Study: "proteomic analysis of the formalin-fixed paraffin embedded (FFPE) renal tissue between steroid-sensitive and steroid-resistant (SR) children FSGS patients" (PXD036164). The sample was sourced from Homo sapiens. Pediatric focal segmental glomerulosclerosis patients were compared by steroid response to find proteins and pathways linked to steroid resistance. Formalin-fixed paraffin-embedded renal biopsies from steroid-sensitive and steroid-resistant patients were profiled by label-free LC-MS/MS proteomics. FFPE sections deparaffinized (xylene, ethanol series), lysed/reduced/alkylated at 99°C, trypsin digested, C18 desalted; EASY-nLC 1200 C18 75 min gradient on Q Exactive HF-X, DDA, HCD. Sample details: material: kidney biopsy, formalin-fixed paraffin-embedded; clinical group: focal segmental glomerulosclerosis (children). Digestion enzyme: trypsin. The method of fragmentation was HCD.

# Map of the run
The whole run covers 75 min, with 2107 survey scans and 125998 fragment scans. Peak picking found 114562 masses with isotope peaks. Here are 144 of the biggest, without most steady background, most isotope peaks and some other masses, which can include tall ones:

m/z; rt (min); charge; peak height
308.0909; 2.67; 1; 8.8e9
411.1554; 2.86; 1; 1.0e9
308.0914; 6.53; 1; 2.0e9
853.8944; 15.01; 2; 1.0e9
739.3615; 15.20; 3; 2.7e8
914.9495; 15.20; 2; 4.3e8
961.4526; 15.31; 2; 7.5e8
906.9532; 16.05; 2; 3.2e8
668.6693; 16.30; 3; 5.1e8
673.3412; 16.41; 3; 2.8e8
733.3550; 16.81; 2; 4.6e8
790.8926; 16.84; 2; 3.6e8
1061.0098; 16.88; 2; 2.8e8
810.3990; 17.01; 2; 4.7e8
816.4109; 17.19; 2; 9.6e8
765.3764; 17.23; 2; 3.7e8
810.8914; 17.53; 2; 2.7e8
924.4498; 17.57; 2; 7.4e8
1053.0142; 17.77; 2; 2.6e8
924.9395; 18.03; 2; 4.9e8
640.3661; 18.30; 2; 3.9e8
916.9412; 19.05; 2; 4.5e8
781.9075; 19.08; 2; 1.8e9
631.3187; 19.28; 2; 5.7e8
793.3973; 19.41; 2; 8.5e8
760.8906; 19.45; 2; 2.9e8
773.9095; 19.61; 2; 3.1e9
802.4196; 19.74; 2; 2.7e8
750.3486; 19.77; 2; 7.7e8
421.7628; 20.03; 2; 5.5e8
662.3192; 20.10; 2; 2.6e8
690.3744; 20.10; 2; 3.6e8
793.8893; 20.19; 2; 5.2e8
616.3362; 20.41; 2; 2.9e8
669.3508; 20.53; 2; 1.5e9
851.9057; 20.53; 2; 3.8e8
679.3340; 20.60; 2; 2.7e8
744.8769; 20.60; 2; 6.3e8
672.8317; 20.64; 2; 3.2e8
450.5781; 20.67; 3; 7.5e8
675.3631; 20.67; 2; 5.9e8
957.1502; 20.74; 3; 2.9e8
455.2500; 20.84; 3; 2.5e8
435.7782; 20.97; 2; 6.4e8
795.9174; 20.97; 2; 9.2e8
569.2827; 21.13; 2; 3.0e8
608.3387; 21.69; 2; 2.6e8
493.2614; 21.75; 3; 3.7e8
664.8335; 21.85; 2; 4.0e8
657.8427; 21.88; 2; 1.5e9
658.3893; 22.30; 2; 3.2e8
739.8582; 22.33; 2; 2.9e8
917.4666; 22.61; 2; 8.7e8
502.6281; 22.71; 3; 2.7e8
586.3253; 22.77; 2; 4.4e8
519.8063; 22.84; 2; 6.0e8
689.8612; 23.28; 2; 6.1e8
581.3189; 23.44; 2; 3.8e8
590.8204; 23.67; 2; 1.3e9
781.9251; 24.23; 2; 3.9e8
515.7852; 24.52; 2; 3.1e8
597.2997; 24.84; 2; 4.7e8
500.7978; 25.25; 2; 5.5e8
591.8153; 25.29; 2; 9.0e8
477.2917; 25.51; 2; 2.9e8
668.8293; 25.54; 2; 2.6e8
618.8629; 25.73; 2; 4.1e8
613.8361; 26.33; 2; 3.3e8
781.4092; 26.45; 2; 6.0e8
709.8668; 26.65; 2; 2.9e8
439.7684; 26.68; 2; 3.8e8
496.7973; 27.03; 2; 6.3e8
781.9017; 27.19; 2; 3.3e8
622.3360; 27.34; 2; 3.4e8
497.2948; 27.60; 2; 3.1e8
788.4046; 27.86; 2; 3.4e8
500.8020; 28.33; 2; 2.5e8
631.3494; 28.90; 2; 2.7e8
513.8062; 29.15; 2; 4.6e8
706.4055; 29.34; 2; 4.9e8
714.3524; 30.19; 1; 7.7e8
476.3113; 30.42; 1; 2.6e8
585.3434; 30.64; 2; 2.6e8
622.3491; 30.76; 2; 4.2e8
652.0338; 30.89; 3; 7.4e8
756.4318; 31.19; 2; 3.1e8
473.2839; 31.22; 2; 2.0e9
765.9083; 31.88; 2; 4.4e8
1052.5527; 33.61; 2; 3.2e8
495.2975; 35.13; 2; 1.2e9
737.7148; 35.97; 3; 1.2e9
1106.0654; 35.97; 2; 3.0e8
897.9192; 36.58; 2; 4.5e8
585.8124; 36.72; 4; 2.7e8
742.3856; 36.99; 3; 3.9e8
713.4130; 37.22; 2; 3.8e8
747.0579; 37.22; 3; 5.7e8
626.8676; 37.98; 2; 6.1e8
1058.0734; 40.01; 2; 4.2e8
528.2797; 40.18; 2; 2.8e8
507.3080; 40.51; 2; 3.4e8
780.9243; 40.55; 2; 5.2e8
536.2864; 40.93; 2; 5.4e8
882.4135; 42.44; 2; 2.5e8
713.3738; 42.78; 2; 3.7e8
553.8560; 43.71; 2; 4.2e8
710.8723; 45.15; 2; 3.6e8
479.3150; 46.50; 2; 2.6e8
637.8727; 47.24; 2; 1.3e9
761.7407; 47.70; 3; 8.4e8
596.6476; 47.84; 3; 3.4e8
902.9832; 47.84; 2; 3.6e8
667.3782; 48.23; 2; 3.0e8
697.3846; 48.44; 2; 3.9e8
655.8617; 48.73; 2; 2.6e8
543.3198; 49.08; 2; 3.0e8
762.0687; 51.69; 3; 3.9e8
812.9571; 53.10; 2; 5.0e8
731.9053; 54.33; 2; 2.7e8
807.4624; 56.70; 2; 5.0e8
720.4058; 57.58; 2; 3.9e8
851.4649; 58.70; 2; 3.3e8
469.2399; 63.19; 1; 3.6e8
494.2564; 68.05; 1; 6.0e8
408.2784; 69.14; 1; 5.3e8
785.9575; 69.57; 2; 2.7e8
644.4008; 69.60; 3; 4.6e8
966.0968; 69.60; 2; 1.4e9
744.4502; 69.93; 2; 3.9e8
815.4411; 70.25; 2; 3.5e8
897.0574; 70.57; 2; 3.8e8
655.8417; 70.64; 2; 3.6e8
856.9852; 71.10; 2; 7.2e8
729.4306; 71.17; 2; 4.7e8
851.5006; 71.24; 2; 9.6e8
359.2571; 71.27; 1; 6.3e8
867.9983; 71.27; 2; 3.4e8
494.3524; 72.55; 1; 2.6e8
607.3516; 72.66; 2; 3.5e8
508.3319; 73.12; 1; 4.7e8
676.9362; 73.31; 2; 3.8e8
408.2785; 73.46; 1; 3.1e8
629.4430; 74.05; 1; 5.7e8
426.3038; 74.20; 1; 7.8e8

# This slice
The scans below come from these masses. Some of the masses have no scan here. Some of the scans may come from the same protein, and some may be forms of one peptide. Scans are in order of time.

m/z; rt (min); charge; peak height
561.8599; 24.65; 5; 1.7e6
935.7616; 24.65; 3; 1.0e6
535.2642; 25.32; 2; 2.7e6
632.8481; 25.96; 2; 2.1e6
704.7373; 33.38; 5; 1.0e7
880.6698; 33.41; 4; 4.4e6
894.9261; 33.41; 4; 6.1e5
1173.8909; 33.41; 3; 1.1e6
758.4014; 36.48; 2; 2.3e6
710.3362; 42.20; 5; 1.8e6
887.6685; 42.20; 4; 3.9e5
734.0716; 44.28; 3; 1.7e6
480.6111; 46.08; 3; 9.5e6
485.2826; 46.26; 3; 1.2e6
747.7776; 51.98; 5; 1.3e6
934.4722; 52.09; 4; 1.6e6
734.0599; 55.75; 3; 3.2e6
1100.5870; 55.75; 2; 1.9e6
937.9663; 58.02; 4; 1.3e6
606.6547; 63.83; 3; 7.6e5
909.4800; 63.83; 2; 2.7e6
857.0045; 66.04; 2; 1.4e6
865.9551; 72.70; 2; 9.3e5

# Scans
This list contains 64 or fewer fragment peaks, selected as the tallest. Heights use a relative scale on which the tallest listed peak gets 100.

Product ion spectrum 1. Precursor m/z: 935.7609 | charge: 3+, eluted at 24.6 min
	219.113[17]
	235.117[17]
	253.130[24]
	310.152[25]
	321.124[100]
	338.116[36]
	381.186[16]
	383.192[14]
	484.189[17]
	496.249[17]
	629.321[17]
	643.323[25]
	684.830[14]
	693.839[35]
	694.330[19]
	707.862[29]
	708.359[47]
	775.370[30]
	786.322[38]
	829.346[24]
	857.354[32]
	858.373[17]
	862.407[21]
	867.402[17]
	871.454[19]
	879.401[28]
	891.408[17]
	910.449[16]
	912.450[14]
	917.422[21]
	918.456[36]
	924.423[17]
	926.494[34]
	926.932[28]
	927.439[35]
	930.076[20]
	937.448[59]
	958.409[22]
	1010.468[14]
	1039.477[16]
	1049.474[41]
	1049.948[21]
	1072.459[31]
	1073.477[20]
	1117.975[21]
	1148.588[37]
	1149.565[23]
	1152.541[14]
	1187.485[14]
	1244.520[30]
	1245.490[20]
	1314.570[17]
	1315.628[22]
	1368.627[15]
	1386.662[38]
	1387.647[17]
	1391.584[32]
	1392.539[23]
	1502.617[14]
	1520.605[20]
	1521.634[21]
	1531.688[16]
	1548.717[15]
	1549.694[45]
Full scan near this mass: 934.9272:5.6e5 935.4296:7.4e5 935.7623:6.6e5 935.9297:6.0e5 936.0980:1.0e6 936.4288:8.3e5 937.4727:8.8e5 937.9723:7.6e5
Explained peaks:
253.130 y2
310.152 y3
381.186 y4
786.322 y8
857.354 y9
958.409 y10
1072.459 y11
1187.485 y12
1244.520 y13
1391.584 y14
1520.605 y15
829.346 y16^2+
1117.975 y21^2+
708.359 b7
383.192 b8^2+
912.450 b9
1148.588 b11
643.323 b12^2+
867.402 b16^2+
924.423 b17^2+
1010.468 b19^2+
235.117 y2-H2O
1502.617 y15-H2O
930.076 p-NH3^3+
What it could be:
1. GLTEGLHGFHVHEFGDNTAGC(+57.02)TSAGPH 99%
Source protein: Superoxide dismutase [Cu-Zn] (SOD1, P00441)

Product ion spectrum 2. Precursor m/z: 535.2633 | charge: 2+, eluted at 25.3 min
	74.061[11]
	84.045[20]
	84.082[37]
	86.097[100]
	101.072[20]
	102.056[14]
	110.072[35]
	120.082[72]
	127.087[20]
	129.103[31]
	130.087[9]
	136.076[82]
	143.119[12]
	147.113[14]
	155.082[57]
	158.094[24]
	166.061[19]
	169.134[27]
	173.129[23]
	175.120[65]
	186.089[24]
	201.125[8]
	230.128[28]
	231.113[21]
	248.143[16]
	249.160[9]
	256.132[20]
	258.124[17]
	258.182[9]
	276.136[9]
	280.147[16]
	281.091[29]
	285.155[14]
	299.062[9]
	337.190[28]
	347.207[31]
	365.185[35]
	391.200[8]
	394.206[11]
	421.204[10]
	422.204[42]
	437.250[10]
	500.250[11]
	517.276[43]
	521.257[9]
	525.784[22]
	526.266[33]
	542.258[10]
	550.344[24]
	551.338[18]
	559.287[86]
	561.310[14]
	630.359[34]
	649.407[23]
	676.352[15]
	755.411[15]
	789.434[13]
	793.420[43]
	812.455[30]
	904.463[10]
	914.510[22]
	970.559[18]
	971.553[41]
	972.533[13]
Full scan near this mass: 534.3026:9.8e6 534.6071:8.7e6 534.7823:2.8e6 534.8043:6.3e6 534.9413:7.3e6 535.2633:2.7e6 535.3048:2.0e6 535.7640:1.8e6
Explained peaks:
175.120 y1
561.310 y4
676.352 y5
789.434 y6
904.463 y7
166.061 b1
281.091 b2
158.094 y1-NH3
526.266 p-H2O^2+
86.097 L/I immonium
110.072 H immonium
What it could be:
1. (+27.99)-HDLDLIC(+57.02)R 70%
Source protein: Serine/threonine-protein phosphatase PP1-alpha catalytic subunit (PPP1CA, P62136) (or a close relative), if the peptide is right

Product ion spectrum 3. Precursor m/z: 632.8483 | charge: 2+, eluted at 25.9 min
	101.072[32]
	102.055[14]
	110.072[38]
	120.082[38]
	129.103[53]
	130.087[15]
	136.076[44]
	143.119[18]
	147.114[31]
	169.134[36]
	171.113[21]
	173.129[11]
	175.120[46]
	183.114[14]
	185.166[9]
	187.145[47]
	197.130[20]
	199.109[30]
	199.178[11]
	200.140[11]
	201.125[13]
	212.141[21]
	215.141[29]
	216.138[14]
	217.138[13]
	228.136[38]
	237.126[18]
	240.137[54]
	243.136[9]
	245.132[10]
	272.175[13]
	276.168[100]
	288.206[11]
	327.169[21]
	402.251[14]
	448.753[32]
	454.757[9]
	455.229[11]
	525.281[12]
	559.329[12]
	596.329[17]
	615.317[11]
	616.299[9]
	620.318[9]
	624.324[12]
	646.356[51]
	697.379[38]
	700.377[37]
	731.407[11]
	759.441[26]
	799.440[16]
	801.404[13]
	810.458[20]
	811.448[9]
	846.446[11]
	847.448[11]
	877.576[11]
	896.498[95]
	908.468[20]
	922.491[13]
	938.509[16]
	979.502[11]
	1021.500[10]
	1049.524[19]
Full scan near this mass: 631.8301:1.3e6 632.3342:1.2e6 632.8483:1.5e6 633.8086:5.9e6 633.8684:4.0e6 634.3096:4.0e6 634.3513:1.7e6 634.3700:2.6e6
Explained peaks:
175.120 y1
288.206 y2
402.251 y4
596.329 y6
697.379 y7
810.458 y8
938.509 y9
199.109 b2
327.169 b3
455.229 b4
525.281 y10-NH3^2+
171.113 a2
624.324 p-NH3^2+
228.136 internal GGL
101.072 Q immonium
110.072 H immonium
What it could be:
1. (+27.99)-GLQQITGHGGLR 65%
Source protein: NADH dehydrogenase [ubiquinone] 1 alpha subcomplex subunit 12 (NDUFA12, Q9UI09), if the peptide is right

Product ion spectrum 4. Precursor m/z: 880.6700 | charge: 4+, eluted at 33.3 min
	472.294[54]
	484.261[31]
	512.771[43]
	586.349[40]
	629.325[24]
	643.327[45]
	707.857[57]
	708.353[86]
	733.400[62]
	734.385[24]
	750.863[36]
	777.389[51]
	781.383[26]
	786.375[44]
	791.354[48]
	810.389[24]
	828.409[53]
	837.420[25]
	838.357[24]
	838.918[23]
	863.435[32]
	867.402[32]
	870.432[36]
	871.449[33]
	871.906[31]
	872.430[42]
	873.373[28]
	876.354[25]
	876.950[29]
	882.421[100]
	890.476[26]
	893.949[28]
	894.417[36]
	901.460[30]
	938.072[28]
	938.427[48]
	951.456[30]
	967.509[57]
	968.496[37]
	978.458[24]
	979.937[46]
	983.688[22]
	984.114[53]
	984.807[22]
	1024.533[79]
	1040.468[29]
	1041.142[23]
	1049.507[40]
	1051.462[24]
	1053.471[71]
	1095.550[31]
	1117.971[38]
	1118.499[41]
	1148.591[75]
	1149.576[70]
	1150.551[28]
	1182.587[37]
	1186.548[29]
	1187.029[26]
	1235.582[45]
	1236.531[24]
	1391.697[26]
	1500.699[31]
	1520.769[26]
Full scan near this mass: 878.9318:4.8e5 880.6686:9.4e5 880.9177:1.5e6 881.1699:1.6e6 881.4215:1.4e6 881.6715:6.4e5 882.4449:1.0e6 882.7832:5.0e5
Relative to scan 1, the neutral mass is about 714.39 Da heavier. The peaks in common include scan 1's b11, b12^2+ and b16^2+. Moved by the same mass, divided by the ion's charge: that scan's y2 to 967.509 (y8 here), y3 to 1024.533 (y9 here), y8 to 1500.699 (y14 here), y16^2+ to 1186.548 (y22^2+ here).
Explained peaks:
472.294 y4
733.400 y6
967.509 y8
484.261 y8^2+
1024.533 y9
512.771 y9^2+
1095.550 y10
1182.587 y11
1500.699 y14
750.863 y14^2+
786.375 y15^2+
979.937 y19^2+
1053.471 y20^2+
1186.548 y22^2+
791.354 y22^3+
1040.468 y29^3+
1049.507 b10
1148.591 b11
643.327 b12^2+
707.857 b13^2+
781.383 b14^2+
867.402 b16^2+
708.353 b13^2+ isotope
What it could be:
1. GLTEGLHGFHVHEFGDNTAGC(+57.02)TSAGPHFNPLSR 90%
Source protein: Superoxide dismutase [Cu-Zn] (SOD1, P00441)

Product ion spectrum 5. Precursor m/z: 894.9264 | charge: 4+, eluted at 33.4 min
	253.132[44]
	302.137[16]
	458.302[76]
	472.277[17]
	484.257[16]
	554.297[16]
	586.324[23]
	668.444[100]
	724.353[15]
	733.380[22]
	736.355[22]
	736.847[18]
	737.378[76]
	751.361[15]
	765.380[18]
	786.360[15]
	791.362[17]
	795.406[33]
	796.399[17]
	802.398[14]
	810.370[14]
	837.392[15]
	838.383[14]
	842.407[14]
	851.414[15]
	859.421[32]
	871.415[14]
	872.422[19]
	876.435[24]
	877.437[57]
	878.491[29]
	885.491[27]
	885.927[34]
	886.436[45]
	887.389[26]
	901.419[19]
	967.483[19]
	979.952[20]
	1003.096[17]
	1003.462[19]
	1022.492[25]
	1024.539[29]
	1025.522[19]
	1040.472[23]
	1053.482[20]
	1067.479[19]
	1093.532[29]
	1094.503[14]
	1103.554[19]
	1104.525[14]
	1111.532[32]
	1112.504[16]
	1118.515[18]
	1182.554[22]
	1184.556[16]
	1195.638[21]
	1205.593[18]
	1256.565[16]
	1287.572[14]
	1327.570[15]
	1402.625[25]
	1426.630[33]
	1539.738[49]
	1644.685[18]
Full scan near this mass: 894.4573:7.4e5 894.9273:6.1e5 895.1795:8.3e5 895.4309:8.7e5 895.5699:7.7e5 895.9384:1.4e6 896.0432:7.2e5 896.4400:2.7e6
Explained peaks:
586.324 y5
484.257 y8^2+
1024.539 y9
786.360 y15^2+
979.952 y19^2+
1053.482 y20^2+
791.362 y22^3+
1040.472 y28^3+
765.380 b7
1205.593 b11
736.355 b13^2+
1003.462 b18^2+
1067.479 b20^2+
1426.630 y13-NH3
What it could be:
1. GLTEGLH(+57.02)GFHVHEFGDNTAGC(+57.02)TSAGPHFNPLSR 15%
2. GLTEGLHGFH(+57.02)VHEFGDNTAGC(+57.02)TSAGPHFNPLSR 10%
The doubt is over which residue is modified.
Source protein: Superoxide dismutase [Cu-Zn] (SOD1, P00441), if the peptide is right

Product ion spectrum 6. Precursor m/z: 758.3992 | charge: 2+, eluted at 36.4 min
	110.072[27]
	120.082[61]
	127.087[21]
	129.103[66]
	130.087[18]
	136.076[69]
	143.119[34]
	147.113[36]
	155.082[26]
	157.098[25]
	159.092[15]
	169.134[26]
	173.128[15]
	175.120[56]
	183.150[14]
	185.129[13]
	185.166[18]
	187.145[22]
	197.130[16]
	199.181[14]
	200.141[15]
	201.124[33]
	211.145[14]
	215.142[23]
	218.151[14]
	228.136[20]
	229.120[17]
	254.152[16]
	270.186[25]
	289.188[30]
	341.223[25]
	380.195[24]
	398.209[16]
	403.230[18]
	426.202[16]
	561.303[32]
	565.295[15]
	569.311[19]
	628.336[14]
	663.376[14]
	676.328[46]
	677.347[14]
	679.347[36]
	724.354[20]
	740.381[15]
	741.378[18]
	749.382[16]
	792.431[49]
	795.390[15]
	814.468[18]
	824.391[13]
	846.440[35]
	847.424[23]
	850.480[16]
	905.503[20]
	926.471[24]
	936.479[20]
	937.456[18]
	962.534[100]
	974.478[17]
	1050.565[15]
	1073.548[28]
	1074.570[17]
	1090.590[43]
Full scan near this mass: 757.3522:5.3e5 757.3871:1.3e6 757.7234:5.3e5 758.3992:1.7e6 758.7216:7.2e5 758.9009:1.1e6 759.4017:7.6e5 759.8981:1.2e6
Explained peaks:
147.113 y1
565.295 y4
679.347 y5
792.431 y6
905.503 y7
962.534 y8
1090.590 y9
426.202 b5
724.354 b8
129.103 y1-H2O
130.087 y1-NH3
1073.548 y9-NH3
663.376 y12-H2O^2+
749.382 p-H2O^2+
254.152 internal GPV
120.082 F immonium
What it could be:
1. GDGPVQGIINFE(+14.02)QK 50%
Source protein: Superoxide dismutase [Cu-Zn] (SOD1, P00441), if the peptide is right

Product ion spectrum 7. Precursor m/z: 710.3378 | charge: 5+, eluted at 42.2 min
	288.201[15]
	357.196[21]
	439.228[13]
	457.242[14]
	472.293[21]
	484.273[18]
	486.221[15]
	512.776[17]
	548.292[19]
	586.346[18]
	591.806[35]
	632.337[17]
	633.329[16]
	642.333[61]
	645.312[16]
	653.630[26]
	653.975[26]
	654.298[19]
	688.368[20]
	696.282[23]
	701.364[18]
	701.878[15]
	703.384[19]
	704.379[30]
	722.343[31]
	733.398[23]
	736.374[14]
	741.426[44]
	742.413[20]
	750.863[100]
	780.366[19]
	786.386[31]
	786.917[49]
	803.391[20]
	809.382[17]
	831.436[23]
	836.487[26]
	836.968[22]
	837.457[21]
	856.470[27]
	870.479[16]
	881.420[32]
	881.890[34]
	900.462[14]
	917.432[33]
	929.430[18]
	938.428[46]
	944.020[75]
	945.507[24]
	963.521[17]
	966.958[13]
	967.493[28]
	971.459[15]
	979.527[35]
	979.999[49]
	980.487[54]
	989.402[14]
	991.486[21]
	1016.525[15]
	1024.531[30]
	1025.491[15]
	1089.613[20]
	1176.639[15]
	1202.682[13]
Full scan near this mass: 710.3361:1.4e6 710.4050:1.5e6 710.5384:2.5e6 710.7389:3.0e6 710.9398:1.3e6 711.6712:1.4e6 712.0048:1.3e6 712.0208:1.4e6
Explained peaks:
472.293 y4
733.398 y6
967.493 y8
1024.531 y9
512.776 y9^2+
548.292 y10^2+
591.806 y11^2+
642.333 y12^2+
722.343 y13^2+
750.863 y14^2+
786.386 y15^2+
653.630 y19^3+
486.221 b5
736.374 b7
938.428 b17^2+
633.329 y12-H2O^2+
929.430 b17-H2O^2+
What it could be:
1. (+27.99)-GLTEGLHGFHVHEFGDNTAGC(+57.02)TSAGPHFNPLSR 35%
Source protein: Superoxide dismutase [Cu-Zn] (SOD1, P00441), if the peptide is right

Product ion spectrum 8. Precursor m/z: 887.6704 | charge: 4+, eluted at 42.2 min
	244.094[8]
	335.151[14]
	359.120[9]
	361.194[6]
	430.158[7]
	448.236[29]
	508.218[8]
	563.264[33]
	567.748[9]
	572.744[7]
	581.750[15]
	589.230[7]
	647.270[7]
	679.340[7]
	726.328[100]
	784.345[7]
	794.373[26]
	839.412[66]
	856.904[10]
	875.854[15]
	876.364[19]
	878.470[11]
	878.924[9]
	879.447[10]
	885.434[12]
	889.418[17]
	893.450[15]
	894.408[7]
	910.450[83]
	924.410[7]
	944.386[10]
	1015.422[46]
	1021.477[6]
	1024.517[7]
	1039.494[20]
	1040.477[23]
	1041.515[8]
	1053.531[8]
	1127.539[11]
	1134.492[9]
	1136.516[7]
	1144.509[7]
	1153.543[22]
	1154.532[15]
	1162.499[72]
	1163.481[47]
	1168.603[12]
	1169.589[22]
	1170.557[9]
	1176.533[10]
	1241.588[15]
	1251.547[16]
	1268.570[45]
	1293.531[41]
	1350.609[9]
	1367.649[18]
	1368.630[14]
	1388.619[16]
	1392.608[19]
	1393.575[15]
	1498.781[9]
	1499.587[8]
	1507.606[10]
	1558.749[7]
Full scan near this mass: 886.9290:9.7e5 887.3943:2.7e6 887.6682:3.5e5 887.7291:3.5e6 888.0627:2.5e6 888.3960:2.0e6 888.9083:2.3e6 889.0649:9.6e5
Explained peaks: no ion series assigned
What it could be: no reliable match

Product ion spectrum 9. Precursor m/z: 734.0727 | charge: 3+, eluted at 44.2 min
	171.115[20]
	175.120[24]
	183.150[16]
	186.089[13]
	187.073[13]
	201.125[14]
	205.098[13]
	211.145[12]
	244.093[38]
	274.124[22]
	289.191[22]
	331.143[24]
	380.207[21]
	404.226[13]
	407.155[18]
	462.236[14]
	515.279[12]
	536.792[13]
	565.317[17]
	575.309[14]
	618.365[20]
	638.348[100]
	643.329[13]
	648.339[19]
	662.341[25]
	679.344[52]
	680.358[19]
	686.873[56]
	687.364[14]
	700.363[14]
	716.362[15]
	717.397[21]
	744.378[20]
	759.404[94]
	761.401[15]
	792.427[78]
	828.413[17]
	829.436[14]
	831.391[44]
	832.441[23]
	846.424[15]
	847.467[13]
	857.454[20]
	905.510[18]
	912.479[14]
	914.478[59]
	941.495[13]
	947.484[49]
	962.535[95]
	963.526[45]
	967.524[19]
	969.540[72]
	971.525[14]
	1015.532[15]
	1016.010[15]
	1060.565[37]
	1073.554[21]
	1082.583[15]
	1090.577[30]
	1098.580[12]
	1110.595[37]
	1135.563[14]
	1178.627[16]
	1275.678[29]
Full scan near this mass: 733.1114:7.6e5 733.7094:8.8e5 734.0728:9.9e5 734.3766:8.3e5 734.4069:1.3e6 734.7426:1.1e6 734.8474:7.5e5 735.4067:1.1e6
Explained peaks:
289.191 y2
679.344 y5
792.427 y6
905.510 y7
962.535 y8
1090.577 y9
829.436 y15^2+
1015.532 y18^2+
171.115 b2
331.143 b3
857.454 b8
914.478 b9
1110.595 b11
648.339 b13^2+
1073.554 y9-NH3
536.792 y9-H2O^2+
947.484 b18-H2O^2+
What it could be:
1. AVC(+57.02)VLK(+14.02)GDGPVQGIINFEQK(+14.02) 50%
2. AVC(+57.02)VLK(+14.02)GDGPVQGIINFE(+14.02)QK 15%
3. AVC(+57.02)VLKGD(+14.02)GPVQGIINFEQK(+14.02) 15%
4. AVC(+57.02)VLKGD(+14.02)GPVQGIINFE(+14.02)QK 5%
The doubt is over which residue is modified.
Source protein: Superoxide dismutase [Cu-Zn] (SOD1, P00441)

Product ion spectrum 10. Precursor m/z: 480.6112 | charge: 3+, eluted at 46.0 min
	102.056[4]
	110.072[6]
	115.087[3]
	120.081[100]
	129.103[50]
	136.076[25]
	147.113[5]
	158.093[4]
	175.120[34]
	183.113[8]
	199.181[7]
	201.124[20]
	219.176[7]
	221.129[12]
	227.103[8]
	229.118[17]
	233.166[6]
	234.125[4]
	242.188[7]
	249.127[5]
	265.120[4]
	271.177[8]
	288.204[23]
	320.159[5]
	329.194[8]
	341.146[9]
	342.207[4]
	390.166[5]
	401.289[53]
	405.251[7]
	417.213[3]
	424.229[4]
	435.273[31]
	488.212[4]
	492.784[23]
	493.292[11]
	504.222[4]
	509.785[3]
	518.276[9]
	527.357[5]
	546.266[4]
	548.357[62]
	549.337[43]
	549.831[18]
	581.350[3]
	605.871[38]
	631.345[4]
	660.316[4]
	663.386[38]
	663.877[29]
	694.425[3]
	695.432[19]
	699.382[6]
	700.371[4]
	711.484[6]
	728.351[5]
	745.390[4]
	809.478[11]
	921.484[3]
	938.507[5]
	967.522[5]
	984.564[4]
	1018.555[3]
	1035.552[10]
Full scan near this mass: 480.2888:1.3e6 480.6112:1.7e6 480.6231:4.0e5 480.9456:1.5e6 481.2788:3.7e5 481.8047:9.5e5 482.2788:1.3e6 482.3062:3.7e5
Explained peaks:
175.120 y1
288.204 y2
401.289 y3
548.357 y4
695.432 y5
809.478 y6
938.507 y7
1035.552 y8
518.276 y8^2+
242.188 b2
405.251 b3
631.345 b5
745.390 b6
158.093 y1-NH3
271.177 y2-NH3
921.484 y7-NH3
1018.555 y8-NH3
728.351 b6-NH3
227.103 internal PE
341.146 internal PEN
390.166 internal YPE
102.056 E immonium
120.081 F immonium
136.076 Y immonium
What it could be:
1. IKYPENFFLLR 99%
Source protein: Serine/threonine-protein phosphatase PP1-alpha catalytic subunit (PPP1CA, P62136) (or a close relative)

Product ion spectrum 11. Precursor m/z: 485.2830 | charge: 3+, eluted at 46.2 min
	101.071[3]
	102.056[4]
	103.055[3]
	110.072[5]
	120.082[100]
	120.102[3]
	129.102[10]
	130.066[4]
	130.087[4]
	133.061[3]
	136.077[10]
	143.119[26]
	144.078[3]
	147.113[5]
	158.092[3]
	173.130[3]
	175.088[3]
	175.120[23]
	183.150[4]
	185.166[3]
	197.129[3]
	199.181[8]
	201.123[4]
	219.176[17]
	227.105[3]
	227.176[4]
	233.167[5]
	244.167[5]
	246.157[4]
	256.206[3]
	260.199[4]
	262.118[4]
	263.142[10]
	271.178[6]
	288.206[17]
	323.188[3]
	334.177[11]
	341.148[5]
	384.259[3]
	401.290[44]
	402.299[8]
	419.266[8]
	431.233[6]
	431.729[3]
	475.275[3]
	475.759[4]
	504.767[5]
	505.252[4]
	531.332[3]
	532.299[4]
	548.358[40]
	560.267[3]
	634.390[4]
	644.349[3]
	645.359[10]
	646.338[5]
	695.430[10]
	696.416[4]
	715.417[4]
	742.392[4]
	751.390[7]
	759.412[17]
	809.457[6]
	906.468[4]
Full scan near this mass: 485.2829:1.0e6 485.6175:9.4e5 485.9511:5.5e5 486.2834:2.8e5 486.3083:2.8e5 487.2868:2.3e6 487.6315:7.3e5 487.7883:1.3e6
Against scan 10, this peptide measures about 14.02 Da heavier. The peaks in common include scan 10's y1, y2, y3, y4 and y5. Moved by the same mass: that scan's b2 to 256.206, b3 to 419.266, b5 to 645.359, b6 to 759.412.
Explained peaks:
175.120 y1
288.206 y2
401.290 y3
548.358 y4
695.430 y5
809.457 y6
256.206 b2
419.266 b3
645.359 b5
323.188 b5^2+
759.412 b6
906.468 b7
158.092 y1-NH3
271.178 y2-NH3
384.259 y3-NH3
531.332 y4-NH3
742.392 b6-NH3
199.181 internal LL-CO
227.105 internal PE
227.176 internal LL
262.118 internal NF
341.148 internal PEN
102.056 E immonium
120.082 F immonium
136.077 Y immonium
What it could be:
1. IK(+14.02)YPENFFLLR 85%
Source protein: Serine/threonine-protein phosphatase PP1-alpha catalytic subunit (PPP1CA, P62136) (or a close relative)

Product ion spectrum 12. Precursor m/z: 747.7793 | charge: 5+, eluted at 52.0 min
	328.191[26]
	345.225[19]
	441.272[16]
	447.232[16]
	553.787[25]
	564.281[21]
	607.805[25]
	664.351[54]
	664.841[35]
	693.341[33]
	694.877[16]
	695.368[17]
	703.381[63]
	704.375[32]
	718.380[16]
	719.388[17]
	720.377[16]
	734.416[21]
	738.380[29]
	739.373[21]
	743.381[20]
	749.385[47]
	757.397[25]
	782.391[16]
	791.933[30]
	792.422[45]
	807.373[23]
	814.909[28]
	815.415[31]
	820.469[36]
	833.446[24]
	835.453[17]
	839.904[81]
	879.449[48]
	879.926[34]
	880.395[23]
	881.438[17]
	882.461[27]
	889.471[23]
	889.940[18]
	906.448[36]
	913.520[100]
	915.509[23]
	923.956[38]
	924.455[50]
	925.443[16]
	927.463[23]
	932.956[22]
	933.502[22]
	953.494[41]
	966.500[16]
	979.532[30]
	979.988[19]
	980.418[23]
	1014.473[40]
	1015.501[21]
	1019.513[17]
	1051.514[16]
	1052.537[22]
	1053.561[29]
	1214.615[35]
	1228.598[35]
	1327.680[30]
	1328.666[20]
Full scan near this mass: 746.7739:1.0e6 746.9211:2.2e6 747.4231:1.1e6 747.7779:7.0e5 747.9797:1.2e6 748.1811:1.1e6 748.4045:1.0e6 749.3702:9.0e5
Explained peaks:
345.225 y3
927.463 y8
1014.473 y9
564.281 y10^2+
1214.615 y11
607.805 y11^2+
1327.680 y12
664.351 y12^2+
757.397 y14^2+
814.909 y15^2+
1328.666 y25^2+
924.455 y26^3+
693.341 b7
447.232 b9^2+
782.391 b16^2+
839.904 b17^2+
932.956 b19^2+
738.380 y6-NH3
923.956 b19-H2O^2+
815.415 y15^2+ isotope
What it could be:
1. HVGDLGNVTADK(+14.02)DGVADVSIEDSVISLSGDHC(+57.02)IIGR 25%
2. HVGDLGNVTADKD(+14.02)GVADVSIEDSVISLSGDHC(+57.02)IIGR 5%
3. HVGDLGNVTAD(+14.02)KDGVADVSIEDSVISLSGDHC(+57.02)IIGR 5%
The doubt is over which residue is modified.
Source protein: Superoxide dismutase [Cu-Zn] (SOD1, P00441), if the peptide is right

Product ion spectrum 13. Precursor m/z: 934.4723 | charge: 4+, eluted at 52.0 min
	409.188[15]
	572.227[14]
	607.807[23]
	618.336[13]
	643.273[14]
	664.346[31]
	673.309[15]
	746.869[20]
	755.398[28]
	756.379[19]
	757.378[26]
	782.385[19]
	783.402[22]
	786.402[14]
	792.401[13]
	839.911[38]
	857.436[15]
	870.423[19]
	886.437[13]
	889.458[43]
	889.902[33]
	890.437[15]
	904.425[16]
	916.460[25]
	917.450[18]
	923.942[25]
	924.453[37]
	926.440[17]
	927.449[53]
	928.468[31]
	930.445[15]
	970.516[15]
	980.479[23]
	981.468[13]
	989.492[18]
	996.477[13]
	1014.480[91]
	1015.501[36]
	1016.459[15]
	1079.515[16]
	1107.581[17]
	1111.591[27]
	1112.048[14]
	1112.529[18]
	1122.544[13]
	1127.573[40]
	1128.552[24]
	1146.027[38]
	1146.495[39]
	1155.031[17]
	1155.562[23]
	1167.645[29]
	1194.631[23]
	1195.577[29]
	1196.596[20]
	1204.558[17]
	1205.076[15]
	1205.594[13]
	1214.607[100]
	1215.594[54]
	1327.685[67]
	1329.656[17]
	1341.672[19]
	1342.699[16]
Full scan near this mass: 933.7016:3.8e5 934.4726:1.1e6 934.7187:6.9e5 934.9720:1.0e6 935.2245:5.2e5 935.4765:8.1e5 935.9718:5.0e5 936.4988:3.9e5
Explained peaks:
618.336 y5
755.398 y6
870.423 y7
927.449 y8
1014.480 y9
1127.573 y10
1214.607 y11
607.807 y11^2+
1327.685 y12
664.346 y12^2+
757.378 y14^2+
924.453 y26^3+
409.188 b4
792.401 b8
1079.515 b11
746.869 b15^2+
782.385 b16^2+
839.911 b17^2+
989.492 b20^2+
1155.031 b23^2+
996.477 y9-H2O
1196.596 y11-H2O
923.942 b19-H2O^2+
980.479 b20-H2O^2+
1146.027 b23-H2O^2+
1195.577 b24-H2O^2+
What it could be:
1. HVGDLGNVTADK(+14.02)DGVADVSIEDSVISLSGDHC(+57.02)IIGR 65%
2. HVGDLGNVTADKD(+14.02)GVADVSIEDSVISLSGDHC(+57.02)IIGR 15%
The doubt is over which residue is modified.
Source protein: Superoxide dismutase [Cu-Zn] (SOD1, P00441), if the peptide is right

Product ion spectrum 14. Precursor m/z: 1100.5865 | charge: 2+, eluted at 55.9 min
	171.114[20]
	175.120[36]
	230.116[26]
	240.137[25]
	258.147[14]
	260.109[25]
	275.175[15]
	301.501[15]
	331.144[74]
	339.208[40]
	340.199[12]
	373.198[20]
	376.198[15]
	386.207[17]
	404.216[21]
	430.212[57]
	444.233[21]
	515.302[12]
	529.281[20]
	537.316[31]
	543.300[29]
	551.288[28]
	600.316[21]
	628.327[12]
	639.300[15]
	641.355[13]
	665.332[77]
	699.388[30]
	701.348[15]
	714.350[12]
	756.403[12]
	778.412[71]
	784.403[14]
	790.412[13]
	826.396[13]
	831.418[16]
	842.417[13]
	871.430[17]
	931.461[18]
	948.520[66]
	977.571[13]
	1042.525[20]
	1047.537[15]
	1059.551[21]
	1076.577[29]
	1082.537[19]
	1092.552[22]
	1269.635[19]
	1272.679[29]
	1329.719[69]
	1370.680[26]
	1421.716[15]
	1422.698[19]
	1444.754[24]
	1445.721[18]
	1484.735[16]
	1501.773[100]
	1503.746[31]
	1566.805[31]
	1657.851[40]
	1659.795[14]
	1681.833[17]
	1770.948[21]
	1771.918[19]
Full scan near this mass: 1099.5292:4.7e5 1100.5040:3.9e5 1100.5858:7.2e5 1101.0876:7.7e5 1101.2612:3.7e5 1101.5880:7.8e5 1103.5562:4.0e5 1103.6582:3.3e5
Explained peaks:
275.175 y2
404.216 y3
551.288 y4
665.332 y5
778.412 y6
948.520 y8
1076.577 y9
1272.679 y11
1329.719 y12
1444.754 y13
1501.773 y14
1657.851 y15
1770.948 y16
171.114 b2
331.144 b3
430.212 b4
543.300 b5
699.388 b6
756.403 b7
871.430 b8
258.147 y2-NH3
386.207 y3-H2O
1059.551 y9-NH3
1484.735 y14-NH3
515.302 a5
260.109 internal VC(+57.02)
529.281 internal C(+57.02)VLK(+27.99)
What it could be:
1. AVC(+57.02)VLK(+27.99)GDGPVQGIINFEQK 90%
Source protein: Superoxide dismutase [Cu-Zn] (SOD1, P00441)

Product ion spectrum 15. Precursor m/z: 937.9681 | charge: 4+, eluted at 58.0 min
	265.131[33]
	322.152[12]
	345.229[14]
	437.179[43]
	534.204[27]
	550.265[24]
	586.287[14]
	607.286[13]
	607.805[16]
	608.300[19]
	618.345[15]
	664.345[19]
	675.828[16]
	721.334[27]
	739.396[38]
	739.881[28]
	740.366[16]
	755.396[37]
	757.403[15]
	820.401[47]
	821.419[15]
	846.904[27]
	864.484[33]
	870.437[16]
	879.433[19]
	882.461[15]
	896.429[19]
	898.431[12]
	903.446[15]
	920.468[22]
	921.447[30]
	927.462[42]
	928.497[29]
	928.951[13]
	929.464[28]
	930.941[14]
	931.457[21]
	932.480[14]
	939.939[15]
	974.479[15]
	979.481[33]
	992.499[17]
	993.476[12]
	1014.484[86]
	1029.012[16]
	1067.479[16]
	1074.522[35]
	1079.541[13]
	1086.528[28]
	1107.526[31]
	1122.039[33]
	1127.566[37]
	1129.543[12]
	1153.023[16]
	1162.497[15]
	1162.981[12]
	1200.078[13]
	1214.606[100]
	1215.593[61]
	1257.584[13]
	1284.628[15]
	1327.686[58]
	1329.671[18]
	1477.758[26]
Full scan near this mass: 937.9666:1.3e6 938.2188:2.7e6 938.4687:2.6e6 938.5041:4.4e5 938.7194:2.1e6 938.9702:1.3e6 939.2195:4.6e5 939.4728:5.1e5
Explained peaks:
345.229 y3
618.345 y5
755.396 y6
870.437 y7
927.462 y8
1014.484 y9
1127.566 y10
1214.606 y11
607.805 y11^2+
1327.686 y12
664.345 y12^2+
757.403 y14^2+
879.433 y16^2+
979.481 y18^2+
1029.012 y19^2+
1086.528 y20^2+
1122.039 y21^2+
1200.078 y23^2+
265.131 b2
322.152 b3
437.179 b4
550.265 b5
607.286 b6
721.334 b7
820.401 b8
921.447 b9
992.499 b10
1107.526 b11
675.828 b13^2+
846.904 b17^2+
896.429 b18^2+
939.939 b19^2+
903.446 b9-H2O
974.479 b10-H2O
930.941 b19-H2O^2+
1153.023 b23-H2O^2+
What it could be:
1. (+27.99)-HVGDLGNVTADKDGVADVSIEDSVISLSGDHC(+57.02)IIGR 70%
Source protein: Superoxide dismutase [Cu-Zn] (SOD1, P00441), if the peptide is right

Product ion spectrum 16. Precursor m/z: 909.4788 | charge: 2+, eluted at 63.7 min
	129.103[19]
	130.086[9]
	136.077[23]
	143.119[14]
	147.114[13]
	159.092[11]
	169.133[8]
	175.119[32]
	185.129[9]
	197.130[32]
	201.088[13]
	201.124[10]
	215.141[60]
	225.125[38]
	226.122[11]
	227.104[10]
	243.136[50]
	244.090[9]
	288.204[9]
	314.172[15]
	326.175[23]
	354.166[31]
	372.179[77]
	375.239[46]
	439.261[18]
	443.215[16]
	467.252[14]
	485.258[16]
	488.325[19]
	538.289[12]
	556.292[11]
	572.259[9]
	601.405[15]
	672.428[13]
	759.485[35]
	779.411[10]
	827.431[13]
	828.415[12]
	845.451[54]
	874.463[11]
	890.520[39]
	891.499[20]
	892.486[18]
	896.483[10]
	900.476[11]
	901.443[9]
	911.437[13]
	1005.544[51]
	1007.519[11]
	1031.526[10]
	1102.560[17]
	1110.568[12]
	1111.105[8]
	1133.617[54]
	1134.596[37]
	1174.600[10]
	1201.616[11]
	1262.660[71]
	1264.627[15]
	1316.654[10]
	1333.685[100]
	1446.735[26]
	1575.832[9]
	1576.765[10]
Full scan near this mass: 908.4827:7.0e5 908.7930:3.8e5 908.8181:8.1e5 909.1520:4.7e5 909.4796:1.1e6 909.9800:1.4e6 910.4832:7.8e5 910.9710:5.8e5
Explained peaks:
175.119 y1
288.204 y2
375.239 y3
488.325 y4
601.405 y5
672.428 y6
759.485 y7
890.520 y8
1005.544 y9
1133.617 y10
1262.660 y11
1333.685 y12
1446.735 y13
1575.832 y14
243.136 b2
372.179 b3
485.258 b4
556.292 b5
1316.654 y12-NH3
779.411 y14-H2O^2+
225.125 b2-H2O
354.166 b3-H2O
467.252 b4-H2O
538.289 b5-H2O
215.141 a2
900.476 p-H2O^2+
185.129 internal IA
201.088 internal AE
201.124 internal IS
314.172 internal EIA
443.215 internal EIAE
What it could be:
1. EIEIAEQDMSALISLR 99%
Source protein: S-adenosylhomocysteine hydrolase-like protein 1 (AHCYL1, O43865)

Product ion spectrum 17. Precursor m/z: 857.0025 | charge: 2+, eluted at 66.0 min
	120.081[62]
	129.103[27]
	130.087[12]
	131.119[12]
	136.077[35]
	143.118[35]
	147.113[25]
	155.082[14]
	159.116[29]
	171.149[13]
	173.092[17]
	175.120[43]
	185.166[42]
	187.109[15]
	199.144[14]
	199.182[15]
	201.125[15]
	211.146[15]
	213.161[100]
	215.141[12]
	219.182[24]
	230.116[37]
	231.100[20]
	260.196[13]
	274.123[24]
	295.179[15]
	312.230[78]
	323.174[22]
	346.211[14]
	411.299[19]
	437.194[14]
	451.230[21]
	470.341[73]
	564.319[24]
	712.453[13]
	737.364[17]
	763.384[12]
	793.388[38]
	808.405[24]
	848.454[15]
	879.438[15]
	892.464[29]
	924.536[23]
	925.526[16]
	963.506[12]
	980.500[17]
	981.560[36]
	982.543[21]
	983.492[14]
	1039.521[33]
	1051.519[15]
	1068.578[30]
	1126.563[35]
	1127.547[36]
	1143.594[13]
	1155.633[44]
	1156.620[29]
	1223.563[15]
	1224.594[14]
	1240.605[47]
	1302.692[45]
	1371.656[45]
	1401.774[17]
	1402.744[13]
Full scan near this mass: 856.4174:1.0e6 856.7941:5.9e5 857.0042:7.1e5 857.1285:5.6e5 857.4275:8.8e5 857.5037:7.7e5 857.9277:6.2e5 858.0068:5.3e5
Explained peaks:
147.113 y1
260.196 y2
470.341 y4
712.453 y6
924.536 y8
981.560 y9
1068.578 y10
1155.633 y11
1302.692 y12
1401.774 y13
213.161 b2
312.230 b3
411.299 b4
129.103 y1-H2O
130.087 y1-NH3
185.166 a2
346.211 internal VVF
120.081 F immonium
What it could be:
1. VIVVFSSGPDLEPLIK 99%
Source protein: Extracellular calcium-sensing receptor (CASR, P41180)

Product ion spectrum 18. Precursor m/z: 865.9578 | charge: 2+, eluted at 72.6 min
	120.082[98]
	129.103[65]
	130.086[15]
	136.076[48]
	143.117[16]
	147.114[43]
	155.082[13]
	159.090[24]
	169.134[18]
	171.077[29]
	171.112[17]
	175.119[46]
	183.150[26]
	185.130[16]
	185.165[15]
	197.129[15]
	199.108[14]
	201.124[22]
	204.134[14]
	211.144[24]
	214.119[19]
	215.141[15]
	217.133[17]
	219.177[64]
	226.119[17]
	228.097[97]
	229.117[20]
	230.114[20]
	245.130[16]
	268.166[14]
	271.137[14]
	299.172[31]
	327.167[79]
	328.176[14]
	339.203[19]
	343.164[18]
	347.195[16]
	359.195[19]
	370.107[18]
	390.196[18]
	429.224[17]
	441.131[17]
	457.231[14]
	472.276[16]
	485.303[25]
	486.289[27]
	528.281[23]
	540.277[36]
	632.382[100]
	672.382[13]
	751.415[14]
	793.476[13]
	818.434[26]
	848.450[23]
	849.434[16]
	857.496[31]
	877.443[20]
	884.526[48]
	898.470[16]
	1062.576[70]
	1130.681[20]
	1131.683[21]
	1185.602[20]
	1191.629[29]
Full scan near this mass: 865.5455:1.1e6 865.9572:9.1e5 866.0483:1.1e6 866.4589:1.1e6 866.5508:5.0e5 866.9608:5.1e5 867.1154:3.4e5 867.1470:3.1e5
Explained peaks:
147.114 y1
632.382 y6
1062.576 y9
1191.629 y10
171.077 b2
228.097 b3
327.167 b4
540.277 b6
129.103 y1-H2O
130.086 y1-NH3
201.124 y2-NH3
299.172 a4
268.166 internal PGL
343.164 internal NVE
120.082 F immonium
159.090 W immonium
What it could be:
1. (+27.99)-AAGVNVEPFWPGLFAK 40%
Source protein: Large ribosomal subunit protein P1 (RPLP1, P05386), if the peptide is right

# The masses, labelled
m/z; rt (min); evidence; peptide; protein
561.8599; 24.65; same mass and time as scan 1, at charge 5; GLTEGLHGFHVHEFGDNTAGC(+57.02)TSAGPH; SOD1
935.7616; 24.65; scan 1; GLTEGLHGFHVHEFGDNTAGC(+57.02)TSAGPH; SOD1
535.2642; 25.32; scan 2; (+27.99)-HDLDLIC(+57.02)R (uncertain); PPP1CA (or a close relative), if the peptide is right
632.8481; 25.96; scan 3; (+27.99)-GLQQITGHGGLR (uncertain); NDUFA12, if the peptide is right
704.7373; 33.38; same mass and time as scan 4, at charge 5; GLTEGLHGFHVHEFGDNTAGC(+57.02)TSAGPHFNPLSR; SOD1
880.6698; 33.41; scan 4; GLTEGLHGFHVHEFGDNTAGC(+57.02)TSAGPHFNPLSR; SOD1
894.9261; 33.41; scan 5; GLTEGLH(+57.02)GFHVHEFGDNTAGC(+57.02)TSAGPHFNPLSR (only a guess); SOD1, if the peptide is right
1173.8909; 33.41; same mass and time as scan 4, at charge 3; GLTEGLHGFHVHEFGDNTAGC(+57.02)TSAGPHFNPLSR; SOD1
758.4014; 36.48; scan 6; GDGPVQGIINFE(+14.02)QK (uncertain); SOD1, if the peptide is right
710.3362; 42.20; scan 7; (+27.99)-GLTEGLHGFHVHEFGDNTAGC(+57.02)TSAGPHFNPLSR (only a guess); SOD1, if the peptide is right
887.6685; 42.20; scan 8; no label; -
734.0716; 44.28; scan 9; AVC(+57.02)VLK(+14.02)GDGPVQGIINFEQK(+14.02) (site uncertain); SOD1
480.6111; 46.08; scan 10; IKYPENFFLLR; PPP1CA (or a close relative)
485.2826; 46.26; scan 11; IK(+14.02)YPENFFLLR; PPP1CA (or a close relative)
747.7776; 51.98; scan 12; HVGDLGNVTADK(+14.02)DGVADVSIEDSVISLSGDHC(+57.02)IIGR (only a guess); SOD1, if the peptide is right
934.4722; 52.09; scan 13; HVGDLGNVTADK(+14.02)DGVADVSIEDSVISLSGDHC(+57.02)IIGR (uncertain); SOD1, if the peptide is right
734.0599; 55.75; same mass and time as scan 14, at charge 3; AVC(+57.02)VLK(+27.99)GDGPVQGIINFEQK; SOD1
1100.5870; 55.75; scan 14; AVC(+57.02)VLK(+27.99)GDGPVQGIINFEQK; SOD1
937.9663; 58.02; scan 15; (+27.99)-HVGDLGNVTADKDGVADVSIEDSVISLSGDHC(+57.02)IIGR (uncertain); SOD1, if the peptide is right
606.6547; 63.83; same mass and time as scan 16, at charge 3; EIEIAEQDMSALISLR; AHCYL1
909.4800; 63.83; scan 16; EIEIAEQDMSALISLR; AHCYL1
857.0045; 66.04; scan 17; VIVVFSSGPDLEPLIK; CASR
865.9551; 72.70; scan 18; (+27.99)-AAGVNVEPFWPGLFAK (only a guess); RPLP1, if the peptide is right

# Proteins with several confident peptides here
- Scans 1, 4, 9 and 14: 3 peptides of Superoxide dismutase [Cu-Zn] (SOD1, P00441). These scans cover residues 5-24 and 38-70 of its 154 residues. Scans 5, 6, 7, 12, 13 and 15 may belong here too.